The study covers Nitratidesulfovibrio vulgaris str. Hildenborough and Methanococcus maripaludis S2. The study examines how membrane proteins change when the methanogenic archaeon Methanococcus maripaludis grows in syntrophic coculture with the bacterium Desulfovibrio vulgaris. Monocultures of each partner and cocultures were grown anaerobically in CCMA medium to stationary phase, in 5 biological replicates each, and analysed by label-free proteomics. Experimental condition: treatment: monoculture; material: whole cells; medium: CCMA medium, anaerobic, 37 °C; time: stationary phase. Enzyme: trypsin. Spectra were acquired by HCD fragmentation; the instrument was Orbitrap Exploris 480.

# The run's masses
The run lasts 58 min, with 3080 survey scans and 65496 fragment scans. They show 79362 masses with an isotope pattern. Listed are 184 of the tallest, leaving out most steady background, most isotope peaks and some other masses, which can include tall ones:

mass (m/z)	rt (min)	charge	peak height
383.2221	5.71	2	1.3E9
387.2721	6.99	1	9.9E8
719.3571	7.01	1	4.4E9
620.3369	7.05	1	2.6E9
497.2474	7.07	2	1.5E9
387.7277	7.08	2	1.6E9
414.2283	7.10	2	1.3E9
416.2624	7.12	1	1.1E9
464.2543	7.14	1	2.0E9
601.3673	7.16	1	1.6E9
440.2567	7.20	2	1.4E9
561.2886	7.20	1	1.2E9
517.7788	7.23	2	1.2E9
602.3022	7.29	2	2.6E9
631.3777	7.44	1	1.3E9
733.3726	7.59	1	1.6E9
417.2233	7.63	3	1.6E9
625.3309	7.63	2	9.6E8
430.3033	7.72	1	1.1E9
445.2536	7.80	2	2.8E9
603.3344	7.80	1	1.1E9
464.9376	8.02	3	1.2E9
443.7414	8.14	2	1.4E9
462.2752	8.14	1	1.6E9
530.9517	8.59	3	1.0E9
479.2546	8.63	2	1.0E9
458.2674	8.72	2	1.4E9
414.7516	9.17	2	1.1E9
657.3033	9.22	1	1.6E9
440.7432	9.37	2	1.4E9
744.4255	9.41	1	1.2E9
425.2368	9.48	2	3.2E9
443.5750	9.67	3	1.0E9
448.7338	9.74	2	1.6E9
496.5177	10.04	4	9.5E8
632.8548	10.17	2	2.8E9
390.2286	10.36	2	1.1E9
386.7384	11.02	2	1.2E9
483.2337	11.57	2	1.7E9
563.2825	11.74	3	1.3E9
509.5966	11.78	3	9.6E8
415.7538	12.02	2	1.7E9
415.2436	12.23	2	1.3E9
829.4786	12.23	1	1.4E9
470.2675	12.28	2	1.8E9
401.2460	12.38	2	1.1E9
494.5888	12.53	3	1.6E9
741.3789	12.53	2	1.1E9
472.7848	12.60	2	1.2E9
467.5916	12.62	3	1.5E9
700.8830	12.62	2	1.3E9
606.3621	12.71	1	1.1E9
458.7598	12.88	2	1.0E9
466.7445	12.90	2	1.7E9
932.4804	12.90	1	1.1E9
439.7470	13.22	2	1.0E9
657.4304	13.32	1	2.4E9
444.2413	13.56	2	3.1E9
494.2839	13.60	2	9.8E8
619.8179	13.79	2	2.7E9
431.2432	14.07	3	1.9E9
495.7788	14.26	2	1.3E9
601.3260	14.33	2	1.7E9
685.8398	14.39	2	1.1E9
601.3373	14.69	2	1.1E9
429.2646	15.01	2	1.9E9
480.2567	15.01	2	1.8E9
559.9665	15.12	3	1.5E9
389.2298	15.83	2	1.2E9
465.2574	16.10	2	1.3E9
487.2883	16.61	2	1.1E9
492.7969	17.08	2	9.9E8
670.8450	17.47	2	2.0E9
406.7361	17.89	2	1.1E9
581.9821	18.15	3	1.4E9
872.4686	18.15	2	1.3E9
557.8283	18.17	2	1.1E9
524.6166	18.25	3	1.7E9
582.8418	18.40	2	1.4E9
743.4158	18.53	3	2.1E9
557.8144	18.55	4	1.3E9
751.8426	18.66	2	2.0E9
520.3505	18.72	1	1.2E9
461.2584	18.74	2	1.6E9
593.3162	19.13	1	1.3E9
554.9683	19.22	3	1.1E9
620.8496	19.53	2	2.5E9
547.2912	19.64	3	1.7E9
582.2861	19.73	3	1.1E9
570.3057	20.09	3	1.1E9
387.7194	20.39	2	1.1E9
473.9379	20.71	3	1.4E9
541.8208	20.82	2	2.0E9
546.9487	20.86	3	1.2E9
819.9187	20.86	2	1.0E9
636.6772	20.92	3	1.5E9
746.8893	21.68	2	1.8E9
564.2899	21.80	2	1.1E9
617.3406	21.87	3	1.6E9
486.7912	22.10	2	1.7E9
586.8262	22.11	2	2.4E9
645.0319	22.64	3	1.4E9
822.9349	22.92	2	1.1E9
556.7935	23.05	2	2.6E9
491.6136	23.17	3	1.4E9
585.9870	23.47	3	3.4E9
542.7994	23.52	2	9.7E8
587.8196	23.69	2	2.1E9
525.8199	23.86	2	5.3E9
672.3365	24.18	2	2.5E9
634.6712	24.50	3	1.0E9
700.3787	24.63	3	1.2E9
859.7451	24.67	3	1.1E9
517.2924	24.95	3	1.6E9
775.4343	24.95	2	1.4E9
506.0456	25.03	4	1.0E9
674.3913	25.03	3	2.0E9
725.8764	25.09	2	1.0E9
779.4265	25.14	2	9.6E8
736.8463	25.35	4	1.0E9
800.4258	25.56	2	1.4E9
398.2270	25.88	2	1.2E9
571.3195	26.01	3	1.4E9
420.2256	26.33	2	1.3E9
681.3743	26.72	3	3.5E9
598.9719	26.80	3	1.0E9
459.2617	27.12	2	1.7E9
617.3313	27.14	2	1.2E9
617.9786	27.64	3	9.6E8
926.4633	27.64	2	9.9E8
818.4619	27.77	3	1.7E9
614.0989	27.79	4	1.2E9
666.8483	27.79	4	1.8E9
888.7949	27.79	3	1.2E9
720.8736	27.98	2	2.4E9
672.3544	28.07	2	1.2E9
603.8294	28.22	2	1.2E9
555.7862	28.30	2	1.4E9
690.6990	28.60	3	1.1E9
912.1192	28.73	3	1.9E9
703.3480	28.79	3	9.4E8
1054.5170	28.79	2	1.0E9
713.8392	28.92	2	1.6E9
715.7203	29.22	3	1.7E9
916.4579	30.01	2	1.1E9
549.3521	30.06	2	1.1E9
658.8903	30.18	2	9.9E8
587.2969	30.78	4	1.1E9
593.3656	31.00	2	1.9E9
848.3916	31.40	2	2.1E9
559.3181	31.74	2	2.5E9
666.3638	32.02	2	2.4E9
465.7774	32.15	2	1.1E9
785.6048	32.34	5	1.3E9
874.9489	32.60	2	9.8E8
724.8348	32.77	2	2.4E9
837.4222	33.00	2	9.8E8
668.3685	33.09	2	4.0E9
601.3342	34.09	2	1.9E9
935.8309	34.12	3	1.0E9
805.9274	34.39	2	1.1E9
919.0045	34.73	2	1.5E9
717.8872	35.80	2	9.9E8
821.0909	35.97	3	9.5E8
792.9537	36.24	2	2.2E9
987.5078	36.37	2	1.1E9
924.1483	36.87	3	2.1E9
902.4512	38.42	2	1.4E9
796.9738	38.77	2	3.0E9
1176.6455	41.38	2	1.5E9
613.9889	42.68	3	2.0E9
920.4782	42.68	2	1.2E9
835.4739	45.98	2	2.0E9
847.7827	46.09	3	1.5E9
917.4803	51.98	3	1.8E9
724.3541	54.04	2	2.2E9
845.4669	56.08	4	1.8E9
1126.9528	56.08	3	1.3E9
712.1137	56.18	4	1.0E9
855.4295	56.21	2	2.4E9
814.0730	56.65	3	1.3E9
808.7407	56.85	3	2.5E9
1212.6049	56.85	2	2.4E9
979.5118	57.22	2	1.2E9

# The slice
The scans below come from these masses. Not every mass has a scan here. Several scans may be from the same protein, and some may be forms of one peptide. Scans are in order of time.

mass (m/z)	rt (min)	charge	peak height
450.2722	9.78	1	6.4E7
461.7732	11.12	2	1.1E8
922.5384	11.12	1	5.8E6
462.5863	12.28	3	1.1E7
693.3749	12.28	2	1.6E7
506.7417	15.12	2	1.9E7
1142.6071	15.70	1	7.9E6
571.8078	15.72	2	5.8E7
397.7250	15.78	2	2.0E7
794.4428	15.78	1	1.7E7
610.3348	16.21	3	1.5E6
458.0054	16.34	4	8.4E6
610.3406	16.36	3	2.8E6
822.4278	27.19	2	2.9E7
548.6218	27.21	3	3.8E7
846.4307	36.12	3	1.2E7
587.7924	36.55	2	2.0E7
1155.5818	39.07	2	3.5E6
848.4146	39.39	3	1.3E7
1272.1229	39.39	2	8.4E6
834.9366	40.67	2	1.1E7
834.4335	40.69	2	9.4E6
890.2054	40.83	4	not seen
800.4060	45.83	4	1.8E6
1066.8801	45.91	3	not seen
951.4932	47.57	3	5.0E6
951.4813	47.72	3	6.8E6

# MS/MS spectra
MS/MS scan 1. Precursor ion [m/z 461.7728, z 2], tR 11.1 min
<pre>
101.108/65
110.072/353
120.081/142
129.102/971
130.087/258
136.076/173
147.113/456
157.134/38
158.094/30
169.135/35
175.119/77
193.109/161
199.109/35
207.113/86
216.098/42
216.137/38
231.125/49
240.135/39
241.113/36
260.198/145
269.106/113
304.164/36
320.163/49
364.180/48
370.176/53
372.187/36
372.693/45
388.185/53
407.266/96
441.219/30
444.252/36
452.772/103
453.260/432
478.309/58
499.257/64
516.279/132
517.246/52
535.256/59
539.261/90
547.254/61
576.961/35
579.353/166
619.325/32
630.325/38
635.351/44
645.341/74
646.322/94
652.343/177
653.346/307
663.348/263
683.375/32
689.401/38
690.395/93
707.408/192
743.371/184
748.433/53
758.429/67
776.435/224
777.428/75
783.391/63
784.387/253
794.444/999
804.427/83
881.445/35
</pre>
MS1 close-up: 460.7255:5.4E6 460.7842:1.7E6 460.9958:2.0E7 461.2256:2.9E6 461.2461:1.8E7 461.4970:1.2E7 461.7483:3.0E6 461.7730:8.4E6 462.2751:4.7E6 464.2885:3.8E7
Peptide call: KSQTAFLK
Match confidence: high, 99%
Protein: Valine--tRNA ligase (valS, Q6LZP0)
Ions assigned:
- 101.108: a1
- 120.081: F immonium
- 129.102: y1-H2O
- 130.087: y1-NH3
- 147.113: y1
- 199.109: b2-NH3
- 216.098: int SQ
- 216.137: b2
- 260.198: y2
- 320.163: int TAF
- 388.185: int SQTA
- 407.266: y3
- 452.772: p-H2O++
- 453.260: p-NH3++
- 478.309: y4
- 499.257: b5-NH3
- 516.279: b5
- 579.353: y5
- 635.351: a6
- 645.341: b6-H2O
- 646.322: b6-NH3
- 663.348: b6
- 689.401: y6-H2O
- 707.408: y6
- 748.433: a7
- 758.429: b7-H2O
- 776.435: b7
- 794.444: y7

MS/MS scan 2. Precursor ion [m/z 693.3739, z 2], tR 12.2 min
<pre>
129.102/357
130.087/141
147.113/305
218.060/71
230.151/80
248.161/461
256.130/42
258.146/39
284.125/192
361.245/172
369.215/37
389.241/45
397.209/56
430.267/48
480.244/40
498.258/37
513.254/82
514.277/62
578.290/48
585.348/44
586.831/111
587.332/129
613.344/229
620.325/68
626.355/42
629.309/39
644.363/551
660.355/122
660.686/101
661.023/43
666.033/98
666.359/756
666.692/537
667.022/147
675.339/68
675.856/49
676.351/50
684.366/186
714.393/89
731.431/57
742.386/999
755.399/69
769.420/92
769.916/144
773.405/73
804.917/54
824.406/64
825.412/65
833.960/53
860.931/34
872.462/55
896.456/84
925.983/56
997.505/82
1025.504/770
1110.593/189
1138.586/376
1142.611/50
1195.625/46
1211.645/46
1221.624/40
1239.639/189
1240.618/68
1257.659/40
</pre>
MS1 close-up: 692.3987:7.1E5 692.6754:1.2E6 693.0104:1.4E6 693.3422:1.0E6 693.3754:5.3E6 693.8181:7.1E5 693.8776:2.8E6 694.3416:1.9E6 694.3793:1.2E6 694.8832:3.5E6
Peptide call: SRGNVVEPGEITK
Match confidence: high, 99%
Protein: Valine--tRNA ligase (valS, Q6LZP0)
Ions assigned:
- 129.102: y1-H2O
- 130.087: y1-NH3
- 147.113: y1
- 230.151: y2-H2O
- 248.161: y2
- 284.125: int EPG
- 361.245: y3
- 397.209: int PGEI
- 498.258: int PGEIT
- 513.254: b10++
- 514.277: b5
- 585.348: a6
- 613.344: b6
- 620.325: b12++
- 626.355: y6-H2O
- 644.363: y6
- 684.366: p-H2O++
- 714.393: a7
- 742.386: b7
- 755.399: y7-H2O
- 773.405: y7
- 896.456: b9
- 997.505: a10
- 1025.504: b10
- 1110.593: a11
- 1138.586: b11
- 1142.611: y11
- 1211.645: a12
- 1221.624: b12-H2O
- 1239.639: b12

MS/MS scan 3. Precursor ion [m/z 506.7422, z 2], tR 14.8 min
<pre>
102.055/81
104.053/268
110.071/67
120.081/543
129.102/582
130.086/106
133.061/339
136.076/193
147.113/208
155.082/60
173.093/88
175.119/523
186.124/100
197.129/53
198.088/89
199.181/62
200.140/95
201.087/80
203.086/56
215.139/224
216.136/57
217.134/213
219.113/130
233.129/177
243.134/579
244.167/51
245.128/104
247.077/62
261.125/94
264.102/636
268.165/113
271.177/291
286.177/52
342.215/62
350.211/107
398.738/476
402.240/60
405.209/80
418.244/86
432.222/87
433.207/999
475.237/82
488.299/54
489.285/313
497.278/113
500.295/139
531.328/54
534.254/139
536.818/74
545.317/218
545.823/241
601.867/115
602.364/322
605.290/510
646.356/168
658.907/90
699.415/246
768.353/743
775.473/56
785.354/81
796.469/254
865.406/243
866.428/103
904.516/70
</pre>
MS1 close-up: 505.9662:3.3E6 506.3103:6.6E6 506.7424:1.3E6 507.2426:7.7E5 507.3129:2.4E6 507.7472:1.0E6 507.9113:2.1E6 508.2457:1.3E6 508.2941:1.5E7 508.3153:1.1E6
Peptide call: FPYAENSGK
Match confidence: high, 99%
Protein: Valine--tRNA ligase (valS, Q6LZP0)
Ions assigned:
- 102.055: E immonium
- 120.081: F immonium
- 129.102: y1-H2O
- 130.086: y1-NH3
- 136.076: Y immonium
- 147.113: y1
- 186.124: y2-H2O
- 217.134: a2
- 245.128: b2
- 405.209: y4
- 433.207: y8++
- 534.254: y5
- 605.290: y6
- 768.353: y7
- 865.406: y8

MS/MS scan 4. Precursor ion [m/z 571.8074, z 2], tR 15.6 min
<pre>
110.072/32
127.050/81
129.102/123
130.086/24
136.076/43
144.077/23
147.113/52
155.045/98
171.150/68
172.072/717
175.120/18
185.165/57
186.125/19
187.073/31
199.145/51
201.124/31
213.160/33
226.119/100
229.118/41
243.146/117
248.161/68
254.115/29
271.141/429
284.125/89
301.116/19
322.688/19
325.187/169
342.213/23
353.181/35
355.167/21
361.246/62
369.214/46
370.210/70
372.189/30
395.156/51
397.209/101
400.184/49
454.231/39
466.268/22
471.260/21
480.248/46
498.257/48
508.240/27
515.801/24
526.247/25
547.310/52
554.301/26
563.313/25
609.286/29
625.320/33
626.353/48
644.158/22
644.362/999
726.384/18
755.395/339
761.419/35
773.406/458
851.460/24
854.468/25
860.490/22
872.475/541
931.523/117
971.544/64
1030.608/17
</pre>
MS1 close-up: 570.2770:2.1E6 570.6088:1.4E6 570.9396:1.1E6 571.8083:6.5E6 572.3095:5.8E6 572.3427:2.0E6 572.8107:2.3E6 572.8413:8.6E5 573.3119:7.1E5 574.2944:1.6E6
Against scan 2, this peptide measures about 243.13 Da lighter. The peaks in common include scan 2's y1, y2, y3, y6 and y7. Shifted by that mass: that scan's b5 to 271.141 (b3 here), b6 to 370.210 (b4 here).
Peptide call: GNVVEPGEITK
Match confidence: high, 99%
Protein: Valine--tRNA ligase (valS, Q6LZP0)
Ions assigned:
- 129.102: y1-H2O
- 130.086: y1-NH3
- 144.077: a2
- 147.113: y1
- 155.045: b2-NH3
- 171.150: int VV-CO
- 172.072: b2
- 187.073: int GE
- 199.145: int VV
- 201.124: int VE-CO
- 229.118: int VE
- 243.146: a3
- 248.161: y2
- 254.115: b3-NH3
- 271.141: b3
- 284.125: int EPG
- 322.688: y6++
- 342.213: a4
- 353.181: b4-NH3
- 361.246: y3
- 370.210: b4
- 397.209: int PGEI
- 498.257: int PGEIT
- 547.310: y5
- 626.353: y6-H2O
- 644.362: y6
- 755.395: y7-H2O
- 773.406: y7
- 854.468: y8-H2O
- 872.475: y8
- 971.544: y9

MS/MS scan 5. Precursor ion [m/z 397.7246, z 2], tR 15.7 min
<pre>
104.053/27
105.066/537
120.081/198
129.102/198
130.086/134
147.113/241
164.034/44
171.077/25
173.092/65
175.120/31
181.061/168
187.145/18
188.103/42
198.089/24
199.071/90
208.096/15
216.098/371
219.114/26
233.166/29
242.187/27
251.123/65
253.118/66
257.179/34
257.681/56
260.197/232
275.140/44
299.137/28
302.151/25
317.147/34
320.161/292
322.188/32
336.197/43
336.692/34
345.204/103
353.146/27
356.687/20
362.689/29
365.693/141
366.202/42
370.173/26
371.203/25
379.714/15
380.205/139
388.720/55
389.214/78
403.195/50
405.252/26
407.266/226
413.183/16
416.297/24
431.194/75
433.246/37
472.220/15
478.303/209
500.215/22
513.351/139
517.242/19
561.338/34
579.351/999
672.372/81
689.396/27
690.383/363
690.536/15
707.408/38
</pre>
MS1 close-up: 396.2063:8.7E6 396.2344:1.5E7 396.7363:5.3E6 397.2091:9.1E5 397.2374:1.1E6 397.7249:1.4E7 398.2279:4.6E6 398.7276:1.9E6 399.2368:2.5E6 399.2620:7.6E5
Compared with scan 1, this peptide measures about 128.10 Da lighter. Recurring here: that scan's y1, y2, y3, y4, y5 and y6.
Peptide call: SQTAFLK
Match confidence: high, 99%
Protein: Valine--tRNA ligase (valS, Q6LZP0)
Ions assigned:
- 120.081: F immonium
- 129.102: y1-H2O
- 130.086: y1-NH3
- 147.113: y1
- 173.092: int TA
- 188.103: a2
- 198.089: b2-H2O
- 199.071: b2-NH3
- 216.098: b2
- 219.114: int AF
- 242.187: y2-H2O
- 260.197: y2
- 299.137: b3-H2O
- 302.151: int TAF-H2O
- 317.147: b3
- 320.161: int TAF
- 345.204: y6-H2O++
- 370.173: b4-H2O
- 388.720: p-H2O++
- 389.214: p-NH3++
- 407.266: y3
- 433.246: int TAFL
- 478.303: y4
- 517.242: b5-H2O
- 561.338: y5-H2O
- 579.351: y5
- 689.396: y6-H2O
- 690.383: y6-NH3
- 707.408: y6

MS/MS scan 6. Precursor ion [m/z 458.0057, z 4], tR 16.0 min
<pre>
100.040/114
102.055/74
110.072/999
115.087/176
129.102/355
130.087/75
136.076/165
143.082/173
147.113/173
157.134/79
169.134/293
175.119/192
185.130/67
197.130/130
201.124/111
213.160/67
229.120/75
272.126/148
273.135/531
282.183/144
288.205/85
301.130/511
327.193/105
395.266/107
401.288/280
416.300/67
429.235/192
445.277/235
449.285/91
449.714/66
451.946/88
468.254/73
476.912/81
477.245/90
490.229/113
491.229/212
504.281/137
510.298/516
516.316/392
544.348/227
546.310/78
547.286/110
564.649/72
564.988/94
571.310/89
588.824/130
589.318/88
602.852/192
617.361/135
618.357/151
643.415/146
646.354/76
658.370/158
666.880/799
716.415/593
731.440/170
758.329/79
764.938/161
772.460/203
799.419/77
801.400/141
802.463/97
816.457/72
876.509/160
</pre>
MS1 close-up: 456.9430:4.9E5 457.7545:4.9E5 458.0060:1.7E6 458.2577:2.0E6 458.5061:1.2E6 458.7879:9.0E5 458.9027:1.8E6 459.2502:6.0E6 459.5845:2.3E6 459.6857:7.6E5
Peptide call: HYPVQLRPQGHDIIR
Match confidence: high, 99%
Protein: Valine--tRNA ligase (valS, Q6LZP0)
Ions assigned:
- 110.072: H immonium
- 136.076: Y immonium
- 169.134: int PV-CO
- 175.119: y1
- 197.130: int PV
- 201.124: int DI-CO
- 229.120: int DI
- 273.135: a2
- 288.205: y2
- 301.130: b2
- 327.193: y5++
- 401.288: y3
- 468.254: y8++
- 476.912: b12+++
- 477.245: b12+++ 13C
- 510.298: y13+++
- 516.316: y4
- 546.310: y9++
- 564.649: y14+++
- 564.988: y14+++ 13C
- 588.824: b10++
- 602.852: y10++
- 658.370: y11-NH3++
- 666.880: y11++
- 716.415: y12++
- 764.938: y13++

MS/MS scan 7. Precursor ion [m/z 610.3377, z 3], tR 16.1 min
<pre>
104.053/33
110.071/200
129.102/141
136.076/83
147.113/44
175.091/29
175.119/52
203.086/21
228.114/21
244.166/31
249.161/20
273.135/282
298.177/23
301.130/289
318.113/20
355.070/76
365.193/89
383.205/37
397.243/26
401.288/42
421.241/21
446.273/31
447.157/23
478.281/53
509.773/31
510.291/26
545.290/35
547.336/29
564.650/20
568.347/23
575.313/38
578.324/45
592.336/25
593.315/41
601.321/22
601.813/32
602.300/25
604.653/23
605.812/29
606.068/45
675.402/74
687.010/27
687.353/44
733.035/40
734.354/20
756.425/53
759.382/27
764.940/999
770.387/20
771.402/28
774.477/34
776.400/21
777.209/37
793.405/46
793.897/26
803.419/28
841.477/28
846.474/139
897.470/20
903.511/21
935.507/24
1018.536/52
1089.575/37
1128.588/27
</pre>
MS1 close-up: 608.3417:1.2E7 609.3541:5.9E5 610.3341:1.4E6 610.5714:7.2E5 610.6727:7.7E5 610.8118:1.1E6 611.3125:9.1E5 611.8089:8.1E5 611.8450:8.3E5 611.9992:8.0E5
The same neutral mass as scan 6, in a different charge state and at about the same time. Recurring here: scan 6's b2, y1, y3, y13++ and y14+++.
Peptide call: HYPVQLRPQGHDIIR
Match confidence: fairly high, 90%
Protein: Valine--tRNA ligase (valS, Q6LZP0)
Ions assigned:
- 110.071: H immonium
- 136.076: Y immonium
- 175.119: y1
- 273.135: a2
- 301.130: b2
- 401.288: y3
- 564.650: y14+++
- 756.425: y13-NH3++
- 764.940: y13++
- 771.402: b13++
- 846.474: y14++
- 935.507: y8
Probably co-isolated: MADEVQIMRK, 2+, precursor 610.81. Ions: y1 147.113, b2 203.086, b3 318.113, b4 447.157, y4 547.336, y5 675.402, y7 903.511, y8 1018.536, y9 1089.575

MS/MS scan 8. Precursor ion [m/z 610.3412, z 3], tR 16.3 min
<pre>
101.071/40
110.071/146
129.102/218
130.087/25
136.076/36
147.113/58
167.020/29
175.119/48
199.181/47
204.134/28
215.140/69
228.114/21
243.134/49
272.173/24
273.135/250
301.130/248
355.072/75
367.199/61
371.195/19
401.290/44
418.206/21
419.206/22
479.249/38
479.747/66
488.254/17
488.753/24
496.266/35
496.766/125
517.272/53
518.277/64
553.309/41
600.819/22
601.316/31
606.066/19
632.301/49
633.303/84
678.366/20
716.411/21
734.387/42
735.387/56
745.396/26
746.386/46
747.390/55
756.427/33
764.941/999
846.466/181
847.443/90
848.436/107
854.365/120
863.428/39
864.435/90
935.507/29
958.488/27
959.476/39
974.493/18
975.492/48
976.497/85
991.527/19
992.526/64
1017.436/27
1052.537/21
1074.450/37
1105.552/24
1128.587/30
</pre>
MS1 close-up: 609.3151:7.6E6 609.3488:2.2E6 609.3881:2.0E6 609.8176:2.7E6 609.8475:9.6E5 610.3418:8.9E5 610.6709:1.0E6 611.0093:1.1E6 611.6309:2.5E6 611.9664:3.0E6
Same neutral mass as scan 6, in a different charge state and at about the same time. Recurring here: that scan's b2, y1, y3, y12++ and y13++.
Peptide call: HYPVQLRPQGHDIIR
Match confidence: fairly high, 90%
Protein: Valine--tRNA ligase (valS, Q6LZP0)
Ions assigned:
- 101.071: Q immonium
- 110.071: H immonium
- 136.076: Y immonium
- 175.119: y1
- 273.135: a2
- 301.130: b2
- 401.290: y3
- 488.254: int YPVQ
- 716.411: y12++
- 756.427: y13-NH3++
- 764.941: y13++
- 846.466: y14++
- 935.507: y8
Probably co-isolated: LEQTIDVRNE, 2+, precursor 608.81. Ions: b2 243.134, b3 371.195, y3 418.206, y4 517.272, y5 632.301, y8 974.493

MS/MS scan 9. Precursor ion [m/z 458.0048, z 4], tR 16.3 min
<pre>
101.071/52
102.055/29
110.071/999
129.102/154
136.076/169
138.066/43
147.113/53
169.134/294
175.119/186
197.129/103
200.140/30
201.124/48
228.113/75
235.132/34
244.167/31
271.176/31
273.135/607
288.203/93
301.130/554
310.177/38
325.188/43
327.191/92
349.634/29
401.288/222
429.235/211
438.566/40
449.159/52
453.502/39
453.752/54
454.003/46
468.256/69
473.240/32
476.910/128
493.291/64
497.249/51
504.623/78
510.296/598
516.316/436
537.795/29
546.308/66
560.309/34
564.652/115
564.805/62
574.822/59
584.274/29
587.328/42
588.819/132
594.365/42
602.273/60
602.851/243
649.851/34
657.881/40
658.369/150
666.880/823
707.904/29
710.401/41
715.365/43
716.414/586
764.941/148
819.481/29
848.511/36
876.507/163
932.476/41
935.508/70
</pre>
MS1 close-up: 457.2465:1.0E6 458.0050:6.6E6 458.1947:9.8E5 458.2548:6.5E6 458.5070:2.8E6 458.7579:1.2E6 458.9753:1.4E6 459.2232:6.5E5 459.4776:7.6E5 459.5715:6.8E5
The same neutral mass as scan 7, in a different charge state and at about the same time. Shared peaks include that scan's b2, y1, y3, y8, y13++ and y14+++.
Peptide call: HYPVQLRPQGHDIIR
Match confidence: high, 99%
Protein: Valine--tRNA ligase (valS, Q6LZP0)
Ions assigned:
- 101.071: Q immonium
- 110.071: H immonium
- 136.076: Y immonium
- 169.134: int PV-CO
- 175.119: y1
- 197.129: int PV
- 271.176: y2-NH3
- 273.135: a2
- 288.203: y2
- 301.130: b2
- 325.188: int PVQ
- 327.191: y5++
- 401.288: y3
- 438.566: b11+++
- 453.502: p-H2O++++
- 453.752: p-NH3++++
- 454.003: p-NH3++++ 13C
- 468.256: y8++
- 476.910: b12+++
- 497.249: b4
- 510.296: y13+++
- 516.316: y4
- 537.795: y9-NH3++
- 546.308: y9++
- 560.309: b9++
- 564.652: y14+++
- 588.819: b10++
- 602.851: y10++
- 657.881: y11-H2O++
- 658.369: y11-NH3++
- 666.880: y11++
- 707.904: y12-NH3++
- 710.401: y6
- 716.414: y12++
- 764.941: y13++
- 935.508: y8

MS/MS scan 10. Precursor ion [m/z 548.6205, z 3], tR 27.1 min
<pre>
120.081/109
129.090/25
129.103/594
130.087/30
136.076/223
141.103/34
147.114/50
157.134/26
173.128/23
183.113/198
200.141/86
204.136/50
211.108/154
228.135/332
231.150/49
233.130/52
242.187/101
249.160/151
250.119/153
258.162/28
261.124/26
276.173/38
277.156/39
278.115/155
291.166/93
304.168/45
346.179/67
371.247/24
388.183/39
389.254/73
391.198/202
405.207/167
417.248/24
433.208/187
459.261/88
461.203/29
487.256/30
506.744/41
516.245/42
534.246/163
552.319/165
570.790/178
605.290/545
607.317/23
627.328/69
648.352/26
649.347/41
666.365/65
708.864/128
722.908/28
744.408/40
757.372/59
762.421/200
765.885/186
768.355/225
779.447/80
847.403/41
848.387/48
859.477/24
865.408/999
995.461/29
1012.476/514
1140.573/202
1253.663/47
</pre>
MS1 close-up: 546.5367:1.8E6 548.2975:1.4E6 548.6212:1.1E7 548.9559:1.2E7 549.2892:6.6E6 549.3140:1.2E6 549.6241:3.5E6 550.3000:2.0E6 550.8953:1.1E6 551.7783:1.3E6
Against scan 3, the neutral mass is about 631.37 Da heavier. Shared peaks include scan 3's y1, y4, y6, y7, y8 and y8++.
Peptide call: LNYIKFPYAENSGK
Match confidence: high, 99%
Protein: Valine--tRNA ligase (valS, Q6LZP0)
Ions assigned:
- 120.081: F immonium
- 129.103: y1-H2O
- 130.087: y1-NH3
- 136.076: Y immonium
- 147.114: y1
- 200.141: a2
- 204.136: y2
- 211.108: b2-NH3
- 228.135: b2
- 233.130: int PY-CO
- 242.187: int IK
- 249.160: int YI-CO
- 250.119: int NY-CO
- 261.124: int PY
- 276.173: int KF
- 277.156: int YI
- 278.115: int NY
- 291.166: y3
- 388.183: y4-NH3
- 389.254: int IKF
- 391.198: b3
- 405.207: y4
- 433.208: y8++
- 461.203: int PYAE
- 487.256: b4-NH3
- 506.744: y9++
- 516.245: y5-H2O
- 552.319: int YIKF
- 570.790: y10++
- 605.290: y6
- 627.328: y11++
- 708.864: y12++
- 757.372: y13-NH3++
- 762.421: b6-NH3
- 765.885: y13++
- 768.355: y7
- 779.447: b6
- 847.403: y8-H2O
- 848.387: y8-NH3
- 859.477: b7-NH3
- 865.408: y8
- 1012.476: y9
- 1140.573: y10
- 1253.663: y11

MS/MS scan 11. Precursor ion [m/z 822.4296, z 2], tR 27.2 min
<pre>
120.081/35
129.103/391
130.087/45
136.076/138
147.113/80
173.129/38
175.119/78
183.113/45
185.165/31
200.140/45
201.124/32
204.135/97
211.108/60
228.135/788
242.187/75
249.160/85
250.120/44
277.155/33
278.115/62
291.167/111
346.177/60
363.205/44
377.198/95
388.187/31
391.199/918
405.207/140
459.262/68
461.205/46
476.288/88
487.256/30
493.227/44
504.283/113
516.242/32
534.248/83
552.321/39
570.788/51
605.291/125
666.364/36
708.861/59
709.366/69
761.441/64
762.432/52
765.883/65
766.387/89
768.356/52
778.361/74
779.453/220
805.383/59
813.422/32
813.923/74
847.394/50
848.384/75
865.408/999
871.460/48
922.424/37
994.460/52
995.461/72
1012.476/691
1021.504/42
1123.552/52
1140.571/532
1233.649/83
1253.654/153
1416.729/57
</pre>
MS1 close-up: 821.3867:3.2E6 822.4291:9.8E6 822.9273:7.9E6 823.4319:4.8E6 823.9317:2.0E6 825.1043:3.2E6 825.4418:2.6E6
The same neutral mass as scan 10, in a different charge state and at about the same time. Shared peaks include scan 10's y7, y8, y9, y10, y10++, y11, y12++ and y13++.
Peptide call: LNYIKFPYAENSGK
Match confidence: high, 99%
Protein: Valine--tRNA ligase (valS, Q6LZP0)
Ions assigned:
- 120.081: F immonium
- 129.103: y1-H2O
- 130.087: y1-NH3
- 136.076: Y immonium
- 147.113: y1
- 200.140: a2
- 204.135: y2
- 211.108: b2-NH3
- 228.135: b2
- 242.187: int IK
- 249.160: int YI-CO
- 250.120: int NY-CO
- 277.155: int YI
- 278.115: int NY
- 291.167: y3
- 363.205: a3
- 388.187: y4-NH3
- 391.199: b3
- 405.207: y4
- 461.205: int PYAE
- 476.288: a4
- 487.256: b4-NH3
- 504.283: b4
- 516.242: y5-H2O
- 534.248: y5
- 552.321: int YIKF
- 570.788: y10++
- 605.291: y6
- 708.861: y12++
- 709.366: y12++ 13C
- 761.441: b6-H2O
- 765.883: y13++
- 766.387: y13++ 13C
- 768.356: y7
- 779.453: b6
- 813.422: p-H2O++
- 847.394: y8-H2O
- 848.384: y8-NH3
- 865.408: y8
- 994.460: y9-H2O
- 1012.476: y9
- 1123.552: y10-NH3
- 1140.571: y10
- 1253.654: y11
- 1416.729: y12

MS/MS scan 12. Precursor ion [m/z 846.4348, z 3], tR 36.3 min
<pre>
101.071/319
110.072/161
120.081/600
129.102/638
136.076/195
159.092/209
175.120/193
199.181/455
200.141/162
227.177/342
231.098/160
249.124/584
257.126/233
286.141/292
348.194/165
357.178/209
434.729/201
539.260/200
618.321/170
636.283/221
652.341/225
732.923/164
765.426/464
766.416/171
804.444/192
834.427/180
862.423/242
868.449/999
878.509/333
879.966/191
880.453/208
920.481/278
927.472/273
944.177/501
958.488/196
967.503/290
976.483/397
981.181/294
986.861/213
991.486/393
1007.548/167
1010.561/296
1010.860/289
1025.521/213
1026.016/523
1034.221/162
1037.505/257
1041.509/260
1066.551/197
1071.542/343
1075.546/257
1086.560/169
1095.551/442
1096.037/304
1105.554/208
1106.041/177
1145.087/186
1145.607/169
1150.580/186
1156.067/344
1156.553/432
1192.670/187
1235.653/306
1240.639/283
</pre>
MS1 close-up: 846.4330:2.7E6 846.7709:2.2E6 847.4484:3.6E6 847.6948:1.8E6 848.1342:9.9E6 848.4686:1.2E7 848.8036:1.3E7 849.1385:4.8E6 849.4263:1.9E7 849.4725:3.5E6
Peptide call: LLTEVENAANEISWVPEHMKAR
Match confidence: fairly high, 90%
Protein: Valine--tRNA ligase (valS, Q6LZP0)
Ions assigned:
- 110.072: H immonium
- 159.092: W immonium
- 175.120: y1
- 199.181: a2
- 227.177: b2
- 257.126: int NAA
- 357.178: int NEI
- 434.729: y7++
- 834.427: y14++
- 868.449: y7
- 991.486: y17++
- 1156.067: y20++
- 1240.639: y10

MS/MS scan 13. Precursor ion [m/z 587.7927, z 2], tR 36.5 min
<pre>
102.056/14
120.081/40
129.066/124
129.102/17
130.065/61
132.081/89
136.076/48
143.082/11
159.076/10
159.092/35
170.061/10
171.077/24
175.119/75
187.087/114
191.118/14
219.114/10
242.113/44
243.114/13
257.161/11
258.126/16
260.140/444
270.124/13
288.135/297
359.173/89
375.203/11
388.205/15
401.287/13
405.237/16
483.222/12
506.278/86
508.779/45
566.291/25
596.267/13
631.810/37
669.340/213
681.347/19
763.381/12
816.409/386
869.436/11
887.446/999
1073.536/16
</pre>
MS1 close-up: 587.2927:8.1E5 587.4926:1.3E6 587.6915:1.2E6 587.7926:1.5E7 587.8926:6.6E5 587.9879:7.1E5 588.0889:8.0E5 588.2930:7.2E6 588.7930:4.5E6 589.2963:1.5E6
Peptide call: TWAFYTMVR
Match confidence: high, 99%
Protein: Valine--tRNA ligase (valS, Q6LZP0)
Ions assigned:
- 120.081: F immonium
- 136.076: Y immonium
- 159.092: W immonium
- 175.119: y1
- 191.118: int AF-CO
- 219.114: int AF
- 257.161: y2-NH3
- 258.126: int WA
- 260.140: a2
- 270.124: b2-H2O
- 288.135: b2
- 359.173: b3
- 388.205: y3-NH3
- 483.222: int AFYT
- 506.278: y4
- 669.340: y5
- 816.409: y6
- 869.436: y7-H2O
- 887.446: y7

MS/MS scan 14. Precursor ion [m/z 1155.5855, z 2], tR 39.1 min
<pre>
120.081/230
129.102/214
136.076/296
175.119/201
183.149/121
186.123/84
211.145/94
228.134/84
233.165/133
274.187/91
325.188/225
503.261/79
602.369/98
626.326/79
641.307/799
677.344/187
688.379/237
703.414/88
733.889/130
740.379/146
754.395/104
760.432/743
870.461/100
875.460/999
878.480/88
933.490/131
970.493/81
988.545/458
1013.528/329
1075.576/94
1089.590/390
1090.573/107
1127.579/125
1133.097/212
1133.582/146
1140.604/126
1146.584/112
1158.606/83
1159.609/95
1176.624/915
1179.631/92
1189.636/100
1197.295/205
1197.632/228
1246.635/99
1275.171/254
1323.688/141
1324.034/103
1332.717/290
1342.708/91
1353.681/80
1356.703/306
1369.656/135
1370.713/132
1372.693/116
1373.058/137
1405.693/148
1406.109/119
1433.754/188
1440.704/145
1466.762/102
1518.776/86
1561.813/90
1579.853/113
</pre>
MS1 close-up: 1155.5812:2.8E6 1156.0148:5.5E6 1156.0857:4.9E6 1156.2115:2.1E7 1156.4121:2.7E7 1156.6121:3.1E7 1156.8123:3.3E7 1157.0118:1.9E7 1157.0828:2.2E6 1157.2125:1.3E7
Peptide call: LLTEVENAANEISWVPEHMK
Match confidence: low, 60%
Protein: Valine--tRNA ligase (valS, Q6LZP0), if the peptide is right
Ions assigned:
- 129.102: y1-H2O
- 641.307: y5
- 740.379: y6
- 870.461: b8
- 1146.584: p-H2O++
- 1369.656: y11
- 1440.704: y12

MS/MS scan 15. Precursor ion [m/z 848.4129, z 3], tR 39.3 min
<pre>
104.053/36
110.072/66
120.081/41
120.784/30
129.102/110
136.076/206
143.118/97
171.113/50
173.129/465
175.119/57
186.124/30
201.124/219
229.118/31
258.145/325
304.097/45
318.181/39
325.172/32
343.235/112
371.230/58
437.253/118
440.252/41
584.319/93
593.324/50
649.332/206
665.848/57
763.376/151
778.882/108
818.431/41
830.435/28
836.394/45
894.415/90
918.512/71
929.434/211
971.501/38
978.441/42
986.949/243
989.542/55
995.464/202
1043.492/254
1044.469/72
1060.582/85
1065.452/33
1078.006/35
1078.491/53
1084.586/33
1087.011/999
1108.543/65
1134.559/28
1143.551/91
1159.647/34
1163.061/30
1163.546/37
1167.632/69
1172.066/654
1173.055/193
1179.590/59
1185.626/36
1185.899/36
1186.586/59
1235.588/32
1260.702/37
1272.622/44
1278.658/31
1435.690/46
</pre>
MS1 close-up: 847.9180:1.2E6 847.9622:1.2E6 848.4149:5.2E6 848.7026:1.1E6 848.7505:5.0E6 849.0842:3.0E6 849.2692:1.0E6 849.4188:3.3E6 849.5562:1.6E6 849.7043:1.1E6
Peptide call: SLGISIDWDREYITMNPDYVR
Match confidence: high, 99%
Protein: Valine--tRNA ligase (valS, Q6LZP0)
Ions assigned:
- 104.053: M immonium
- 136.076: Y immonium
- 143.118: int LG-CO
- 171.113: int LG
- 173.129: a2
- 175.119: y1
- 201.124: b2
- 229.118: int ID
- 258.145: b3
- 325.172: y5++
- 343.235: a4
- 371.230: b4
- 437.253: y3
- 440.252: b5-H2O
- 649.332: y5
- 763.376: y6
- 778.882: y12++
- 836.394: y13++
- 894.415: y7
- 929.434: y14++
- 978.441: y8-NH3
- 986.949: y15++
- 995.464: y8
- 1043.492: y16++
- 1078.006: y17-H2O++
- 1078.491: y17-NH3++
- 1087.011: y17++
- 1108.543: y9
- 1143.551: y18++
- 1163.061: y19-H2O++
- 1163.546: y19-NH3++
- 1172.066: y19++
- 1272.622: b11
- 1435.690: b12
Probably co-isolated: DMGMTVAAGMAIQVTAK, 2+, precursor 847.92. Ions: b3 304.097, y9 918.512, y10 989.542, y11 1060.582, y12 1159.647, y13 1260.702

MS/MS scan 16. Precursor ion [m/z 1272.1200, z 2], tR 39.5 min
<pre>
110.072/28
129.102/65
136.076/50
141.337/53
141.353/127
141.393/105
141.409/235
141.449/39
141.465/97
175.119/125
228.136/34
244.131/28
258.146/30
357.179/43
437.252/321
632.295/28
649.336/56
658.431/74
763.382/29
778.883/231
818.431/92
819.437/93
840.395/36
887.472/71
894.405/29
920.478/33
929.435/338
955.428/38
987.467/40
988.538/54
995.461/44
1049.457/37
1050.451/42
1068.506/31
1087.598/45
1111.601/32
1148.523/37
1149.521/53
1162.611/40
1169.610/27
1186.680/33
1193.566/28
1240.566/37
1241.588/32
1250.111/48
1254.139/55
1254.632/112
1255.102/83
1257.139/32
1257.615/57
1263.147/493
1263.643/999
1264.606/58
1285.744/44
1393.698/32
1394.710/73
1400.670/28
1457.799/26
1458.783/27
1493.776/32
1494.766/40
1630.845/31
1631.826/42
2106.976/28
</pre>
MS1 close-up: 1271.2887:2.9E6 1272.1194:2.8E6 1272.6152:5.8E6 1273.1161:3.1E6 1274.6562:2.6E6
Same neutral mass as scan 15, in a different charge state and at about the same time. Recurring here: that scan's y1, y3, y5, y6, y7, y8, y12++ and y14++.
Peptide call: SLGISIDWDREYITMNPDYVR
Match confidence: high, 99%
Protein: Valine--tRNA ligase (valS, Q6LZP0)
Ions assigned:
- 136.076: Y immonium
- 175.119: y1
- 258.146: b3
- 437.252: y3
- 632.295: y5-NH3
- 649.336: y5
- 763.382: y6
- 778.883: y12++
- 894.405: y7
- 929.435: y14++
- 987.467: b9
- 995.461: y8
- 1254.632: b11-H2O
- 1400.670: y11
- 1631.826: b14-H2O
- 2106.976: b18

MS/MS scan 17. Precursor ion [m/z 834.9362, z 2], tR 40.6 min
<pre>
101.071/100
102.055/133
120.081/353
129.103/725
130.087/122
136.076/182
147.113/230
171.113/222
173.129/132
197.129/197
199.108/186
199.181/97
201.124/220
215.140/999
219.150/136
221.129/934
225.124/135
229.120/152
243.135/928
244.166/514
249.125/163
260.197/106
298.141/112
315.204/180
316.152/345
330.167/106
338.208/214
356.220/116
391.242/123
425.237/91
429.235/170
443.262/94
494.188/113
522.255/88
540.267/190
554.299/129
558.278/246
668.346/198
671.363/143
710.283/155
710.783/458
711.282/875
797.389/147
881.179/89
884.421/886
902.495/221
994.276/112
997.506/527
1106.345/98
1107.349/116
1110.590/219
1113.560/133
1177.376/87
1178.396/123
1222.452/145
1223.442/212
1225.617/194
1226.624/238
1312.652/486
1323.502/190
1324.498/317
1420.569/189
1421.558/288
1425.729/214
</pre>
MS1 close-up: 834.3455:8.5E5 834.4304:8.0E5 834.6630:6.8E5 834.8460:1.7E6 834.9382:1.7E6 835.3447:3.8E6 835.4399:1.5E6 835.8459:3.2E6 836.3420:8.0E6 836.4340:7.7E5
Peptide call: EIISDLISENYMIK via the M+1 peak
Match confidence: high, 99%
Protein: Valine--tRNA ligase (valS, Q6LZP0)
Ions assigned:
- 102.055: a1
- 129.103: y1-H2O
- 130.087: y1-NH3
- 136.076: Y immonium
- 147.113: y1
- 173.129: int IS-CO
- 201.124: int IS
- 215.140: a2
- 225.124: b2-H2O
- 229.120: int DL
- 243.135: b2
- 260.197: y2
- 298.141: int ISD-H2O
- 316.152: int ISD
- 330.167: int ISE
- 338.208: b3-H2O
- 356.220: b3
- 391.242: y3
- 425.237: b4-H2O
- 429.235: int IISD
- 494.188: int SENY
- 540.267: b5-H2O
- 554.299: y4
- 558.278: b5
- 668.346: y5
- 671.363: b6
- 797.389: y6
- 884.421: y7
- 997.506: y8
- 1110.590: y9
- 1225.617: y10
- 1226.624: y10 13C
- 1312.652: y11
- 1425.729: y12

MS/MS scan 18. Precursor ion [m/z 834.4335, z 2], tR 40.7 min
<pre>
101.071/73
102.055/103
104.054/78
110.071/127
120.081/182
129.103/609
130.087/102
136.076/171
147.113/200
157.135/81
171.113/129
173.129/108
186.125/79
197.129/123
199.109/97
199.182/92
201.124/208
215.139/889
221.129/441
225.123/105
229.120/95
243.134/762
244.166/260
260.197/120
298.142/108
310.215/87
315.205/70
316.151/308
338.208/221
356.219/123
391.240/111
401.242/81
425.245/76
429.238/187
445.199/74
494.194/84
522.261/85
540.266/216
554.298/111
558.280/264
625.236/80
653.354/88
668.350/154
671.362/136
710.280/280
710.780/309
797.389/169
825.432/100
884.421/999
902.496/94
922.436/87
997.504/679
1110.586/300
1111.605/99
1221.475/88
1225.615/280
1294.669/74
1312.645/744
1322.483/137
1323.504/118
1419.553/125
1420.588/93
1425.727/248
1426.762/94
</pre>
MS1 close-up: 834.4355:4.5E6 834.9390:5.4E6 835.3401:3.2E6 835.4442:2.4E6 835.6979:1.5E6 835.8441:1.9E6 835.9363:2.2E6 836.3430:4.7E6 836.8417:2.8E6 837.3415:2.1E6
Peptide call: EIISDLISENYMIK
Match confidence: high, 99%
Protein: Valine--tRNA ligase (valS, Q6LZP0)
Ions assigned:
- 102.055: a1
- 104.054: M immonium
- 129.103: y1-H2O
- 130.087: y1-NH3
- 136.076: Y immonium
- 147.113: y1
- 173.129: int IS-CO
- 201.124: int IS
- 215.139: a2
- 225.123: b2-H2O
- 229.120: int DL
- 243.134: b2
- 260.197: y2
- 298.142: int ISD-H2O
- 316.151: int ISD
- 338.208: b3-H2O
- 356.219: b3
- 391.240: y3
- 425.245: b4-H2O
- 429.238: int IISD
- 540.266: b5-H2O
- 554.298: y4
- 558.280: b5
- 653.354: b6-H2O
- 668.350: y5
- 671.362: b6
- 797.389: y6
- 825.432: p-H2O++
- 884.421: y7
- 997.504: y8
- 1110.586: y9
- 1225.615: y10
- 1312.645: y11
- 1425.727: y12

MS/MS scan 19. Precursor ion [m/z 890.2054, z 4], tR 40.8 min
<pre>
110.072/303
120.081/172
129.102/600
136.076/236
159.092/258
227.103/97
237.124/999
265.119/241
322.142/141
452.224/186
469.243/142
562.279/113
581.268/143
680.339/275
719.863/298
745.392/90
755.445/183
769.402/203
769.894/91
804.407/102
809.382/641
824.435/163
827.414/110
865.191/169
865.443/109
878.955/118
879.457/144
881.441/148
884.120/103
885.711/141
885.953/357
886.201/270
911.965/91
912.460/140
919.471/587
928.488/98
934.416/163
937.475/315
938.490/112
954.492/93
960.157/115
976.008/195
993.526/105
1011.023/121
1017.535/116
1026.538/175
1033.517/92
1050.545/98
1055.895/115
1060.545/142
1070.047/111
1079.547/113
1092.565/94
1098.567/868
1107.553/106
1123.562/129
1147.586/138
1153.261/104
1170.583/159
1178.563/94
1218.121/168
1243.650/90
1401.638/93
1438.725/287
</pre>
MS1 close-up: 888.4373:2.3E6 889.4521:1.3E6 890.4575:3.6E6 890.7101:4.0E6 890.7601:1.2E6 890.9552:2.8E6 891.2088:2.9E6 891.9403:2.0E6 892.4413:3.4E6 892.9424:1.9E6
Peptide call: TYGADALRLWASNSTIGKDVPFAWKEVEYGGR
Match confidence: high, 99%
Protein: Valine--tRNA ligase (valS, Q6LZP0)
Ions assigned:
- 120.081: F immonium
- 136.076: Y immonium
- 159.092: W immonium
- 237.124: a2
- 265.119: b2
- 322.142: b3
- 452.224: y4
- 469.243: y8++
- 562.279: y9++
- 581.268: y5
- 680.339: y6
- 719.863: y12++
- 769.402: y13++
- 804.407: b15++
- 809.382: y7
- 885.711: p-H2O++++
- 885.953: p-NH3++++
- 886.201: p-NH3++++ 13C
- 919.471: y16++
- 937.475: y8
- 960.157: b26+++
- 976.008: y17++
- 1011.023: b19++
- 1017.535: y27+++
- 1026.538: y18++
- 1055.895: y28+++
- 1060.545: b20++
- 1070.047: y19++
- 1079.547: y29+++
- 1098.567: y30+++
- 1123.562: y9
- 1147.586: b10
- 1170.583: y21++
- 1218.121: b23++
- 1438.725: y12

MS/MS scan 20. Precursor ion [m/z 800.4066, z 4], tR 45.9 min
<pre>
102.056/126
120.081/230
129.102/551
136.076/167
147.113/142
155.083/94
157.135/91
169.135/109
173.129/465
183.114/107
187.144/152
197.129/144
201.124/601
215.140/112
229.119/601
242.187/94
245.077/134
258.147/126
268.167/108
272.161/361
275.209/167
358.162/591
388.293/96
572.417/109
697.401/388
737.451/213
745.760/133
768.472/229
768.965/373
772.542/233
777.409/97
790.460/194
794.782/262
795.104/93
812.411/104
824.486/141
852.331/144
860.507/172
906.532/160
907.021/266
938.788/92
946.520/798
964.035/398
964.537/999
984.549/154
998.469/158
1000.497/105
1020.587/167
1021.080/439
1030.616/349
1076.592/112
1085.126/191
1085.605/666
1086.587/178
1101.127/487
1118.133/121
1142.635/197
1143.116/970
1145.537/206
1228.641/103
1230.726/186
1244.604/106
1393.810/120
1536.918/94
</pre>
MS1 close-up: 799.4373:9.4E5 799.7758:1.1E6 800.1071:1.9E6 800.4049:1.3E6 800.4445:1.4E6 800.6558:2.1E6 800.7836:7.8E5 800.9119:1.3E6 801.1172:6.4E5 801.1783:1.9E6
Peptide call: SLAITGEKPWDEIVINGMVFGEDGFKMSK
Match confidence: fairly high, 90%
Protein: Valine--tRNA ligase (valS, Q6LZP0)
Ions assigned:
- 102.056: E immonium
- 120.081: F immonium
- 129.102: y1-H2O
- 147.113: y1
- 173.129: a2
- 183.114: b2-H2O
- 201.124: b2
- 272.161: b3
- 812.411: y7
- 938.788: y25+++
- 998.469: y9
- 1145.537: y10
- 1244.604: y11

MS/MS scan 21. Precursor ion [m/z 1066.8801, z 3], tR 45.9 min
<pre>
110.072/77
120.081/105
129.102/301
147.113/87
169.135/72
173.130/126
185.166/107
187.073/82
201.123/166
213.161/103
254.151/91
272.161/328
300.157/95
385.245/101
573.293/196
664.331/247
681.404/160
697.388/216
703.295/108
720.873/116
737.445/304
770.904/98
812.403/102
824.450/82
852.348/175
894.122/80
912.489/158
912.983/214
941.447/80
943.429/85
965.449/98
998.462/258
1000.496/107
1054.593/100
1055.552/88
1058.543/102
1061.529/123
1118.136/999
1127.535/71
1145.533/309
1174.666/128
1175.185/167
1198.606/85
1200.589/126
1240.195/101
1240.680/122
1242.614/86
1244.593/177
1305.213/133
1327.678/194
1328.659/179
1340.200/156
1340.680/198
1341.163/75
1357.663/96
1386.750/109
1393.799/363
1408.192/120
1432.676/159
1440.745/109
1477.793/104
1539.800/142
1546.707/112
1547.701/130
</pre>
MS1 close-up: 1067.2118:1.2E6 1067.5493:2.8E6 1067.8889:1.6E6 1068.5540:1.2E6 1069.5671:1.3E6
Same neutral mass as scan 20, in a different charge state and at about the same time. The peaks in common include that scan's b2, b3, y1, y7, y9, y10 and y11.
Peptide call: SLAITGEKPWDEIVINGMVFGEDGFKMSK
Match confidence: fairly high, 90%
Protein: Valine--tRNA ligase (valS, Q6LZP0)
Ions assigned:
- 120.081: F immonium
- 129.102: y1-H2O
- 147.113: y1
- 173.130: a2
- 201.123: b2
- 254.151: b3-H2O
- 272.161: b3
- 385.245: b4
- 664.331: b12++
- 720.873: b13++
- 812.403: y7
- 912.489: b17++
- 912.983: b17++ 13C
- 941.447: y8
- 998.462: y9
- 1127.535: y10-H2O
- 1145.533: y10
- 1198.606: b11
- 1242.614: b23-H2O++
- 1244.593: y11
- 1327.678: b12
- 1328.659: y23++
- 1432.676: y13
- 1440.745: b13
- 1539.800: b14
- 1546.707: y14
- 1547.701: y14 13C
Probably co-isolated: EGIEYEMIPGITSSISVPEIFGIPVTHRK, 3+, precursor 1067.23. Ions: b2 187.073, b3 300.157, y6 737.445, b7 852.348, y12 1393.799

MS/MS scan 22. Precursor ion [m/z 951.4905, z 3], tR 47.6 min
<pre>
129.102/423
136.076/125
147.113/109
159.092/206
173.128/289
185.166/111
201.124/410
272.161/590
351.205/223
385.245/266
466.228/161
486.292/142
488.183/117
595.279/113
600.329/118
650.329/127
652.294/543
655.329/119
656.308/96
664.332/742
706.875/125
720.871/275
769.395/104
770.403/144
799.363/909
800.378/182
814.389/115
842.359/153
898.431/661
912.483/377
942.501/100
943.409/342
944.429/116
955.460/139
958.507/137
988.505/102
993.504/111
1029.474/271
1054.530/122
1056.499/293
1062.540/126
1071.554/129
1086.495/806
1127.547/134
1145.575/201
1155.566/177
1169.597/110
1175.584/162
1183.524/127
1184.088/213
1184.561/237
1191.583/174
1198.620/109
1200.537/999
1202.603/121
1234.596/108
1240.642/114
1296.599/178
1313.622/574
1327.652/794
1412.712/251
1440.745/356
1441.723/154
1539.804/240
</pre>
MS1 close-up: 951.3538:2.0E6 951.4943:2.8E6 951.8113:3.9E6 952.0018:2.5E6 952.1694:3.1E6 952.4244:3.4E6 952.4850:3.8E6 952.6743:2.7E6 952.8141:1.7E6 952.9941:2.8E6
Against scan 20, the neutral mass is about 346.15 Da lighter. Shared peaks include that scan's b2, b3 and y1.
Peptide call: SLAITGEKPWDEIVINGMVFGEDGFK
Match confidence: fairly high, 90%
Protein: Valine--tRNA ligase (valS, Q6LZP0)
Ions assigned:
- 129.102: y1-H2O
- 147.113: y1
- 159.092: W immonium
- 173.128: a2
- 201.124: b2
- 272.161: b3
- 351.205: y3
- 385.245: b4
- 466.228: y4
- 486.292: b5
- 595.279: y5
- 652.294: y6
- 655.329: b12-H2O++
- 664.332: b12++
- 720.871: b13++
- 770.403: b14++
- 799.363: y7
- 898.431: y8
- 912.483: b17++
- 1029.474: y9
- 1086.495: y10
- 1155.566: y20++
- 1198.620: b11
- 1200.537: y11
- 1234.596: y22++
- 1296.599: y12-NH3
- 1313.622: y12
- 1327.652: b12
- 1440.745: b13
- 1539.804: b14

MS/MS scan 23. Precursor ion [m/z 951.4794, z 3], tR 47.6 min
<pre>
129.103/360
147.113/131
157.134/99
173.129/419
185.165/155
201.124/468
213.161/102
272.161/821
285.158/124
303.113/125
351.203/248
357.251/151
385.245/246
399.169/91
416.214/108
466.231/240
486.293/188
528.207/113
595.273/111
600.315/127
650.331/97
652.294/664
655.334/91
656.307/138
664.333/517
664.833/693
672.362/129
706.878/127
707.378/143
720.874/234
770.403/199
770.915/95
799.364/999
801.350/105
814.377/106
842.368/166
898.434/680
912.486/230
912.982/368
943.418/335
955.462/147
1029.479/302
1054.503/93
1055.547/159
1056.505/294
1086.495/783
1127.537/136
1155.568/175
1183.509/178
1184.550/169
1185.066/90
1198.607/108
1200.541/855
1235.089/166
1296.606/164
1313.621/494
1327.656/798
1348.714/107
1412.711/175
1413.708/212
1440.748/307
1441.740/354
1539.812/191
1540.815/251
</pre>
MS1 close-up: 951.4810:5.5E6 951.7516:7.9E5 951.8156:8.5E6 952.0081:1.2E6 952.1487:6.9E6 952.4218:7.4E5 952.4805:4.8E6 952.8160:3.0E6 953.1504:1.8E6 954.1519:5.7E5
The same precursor as scan 22 and at about the same time. Shared peaks include scan 22's y6, y7, y8, y9, y10, y11, y12 and y20++.
Peptide call: SLAITGEKPWDEIVINGMVFGEDGFK
Match confidence: high, 99%
Protein: Valine--tRNA ligase (valS, Q6LZP0)
Ions assigned:
- 129.103: y1-H2O
- 147.113: y1
- 173.129: a2
- 185.165: int IV-CO
- 201.124: b2
- 213.161: int IV
- 272.161: b3
- 285.158: int ING
- 303.113: int NGM
- 351.203: y3
- 357.251: a4
- 385.245: b4
- 399.169: int PWD
- 416.214: int TGEK
- 466.231: y4
- 486.293: b5
- 528.207: int PWDE
- 595.273: y5
- 652.294: y6
- 655.334: b12-H2O++
- 664.333: b12++
- 664.833: b12++ 13C
- 672.362: b7
- 720.874: b13++
- 770.403: b14++
- 799.364: y7
- 898.434: y8
- 912.486: b17++
- 912.982: b17++ 13C
- 1029.479: y9
- 1086.495: y10
- 1155.568: y20++
- 1183.509: y11-NH3
- 1198.607: b11
- 1200.541: y11
- 1296.606: y12-NH3
- 1313.621: y12
- 1327.656: b12
- 1440.748: b13
- 1441.740: b13 13C
- 1539.812: b14
- 1540.815: b14 13C

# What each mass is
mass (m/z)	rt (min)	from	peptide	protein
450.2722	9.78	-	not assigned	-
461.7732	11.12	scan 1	KSQTAFLK	valS
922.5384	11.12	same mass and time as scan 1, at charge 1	KSQTAFLK	valS
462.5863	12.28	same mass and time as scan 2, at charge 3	SRGNVVEPGEITK	valS
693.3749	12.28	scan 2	SRGNVVEPGEITK	valS
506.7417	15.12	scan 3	FPYAENSGK	valS
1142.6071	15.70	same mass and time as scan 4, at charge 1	GNVVEPGEITK	valS
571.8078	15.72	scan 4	GNVVEPGEITK	valS
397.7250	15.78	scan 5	SQTAFLK	valS
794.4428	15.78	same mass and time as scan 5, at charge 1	SQTAFLK	valS
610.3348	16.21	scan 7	HYPVQLRPQGHDIIR	valS
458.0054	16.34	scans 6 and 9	HYPVQLRPQGHDIIR	valS
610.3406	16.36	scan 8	HYPVQLRPQGHDIIR	valS
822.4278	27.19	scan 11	LNYIKFPYAENSGK	valS
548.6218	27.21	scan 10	LNYIKFPYAENSGK	valS
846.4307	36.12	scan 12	LLTEVENAANEISWVPEHMKAR	valS
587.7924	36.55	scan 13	TWAFYTMVR	valS
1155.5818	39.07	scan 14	LLTEVENAANEISWVPEHMK (uncertain)	valS, if the peptide is right
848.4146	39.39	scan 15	SLGISIDWDREYITMNPDYVR	valS
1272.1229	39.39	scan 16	SLGISIDWDREYITMNPDYVR	valS
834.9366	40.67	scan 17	EIISDLISENYMIK via the M+1 peak	valS
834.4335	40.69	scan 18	EIISDLISENYMIK	valS
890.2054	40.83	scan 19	TYGADALRLWASNSTIGKDVPFAWKEVEYGGR	valS
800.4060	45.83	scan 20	SLAITGEKPWDEIVINGMVFGEDGFKMSK	valS
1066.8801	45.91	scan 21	SLAITGEKPWDEIVINGMVFGEDGFKMSK	valS
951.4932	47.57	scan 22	SLAITGEKPWDEIVINGMVFGEDGFK	valS
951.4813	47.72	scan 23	SLAITGEKPWDEIVINGMVFGEDGFK	valS

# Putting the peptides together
- Scans 1, 2, 3, 4, 5, 6, 7, 8, 9, 10, 11, 12, 13, 15, 16, 17, 18, 19, 20, 21, 22 and 23: 14 peptides of Valine--tRNA ligase (valS, Q6LZP0). These scans cover residues 128-156, 194-207, 317-330, 363-384 and 479-576 of its 886 residues. Scan 14 may belong here too.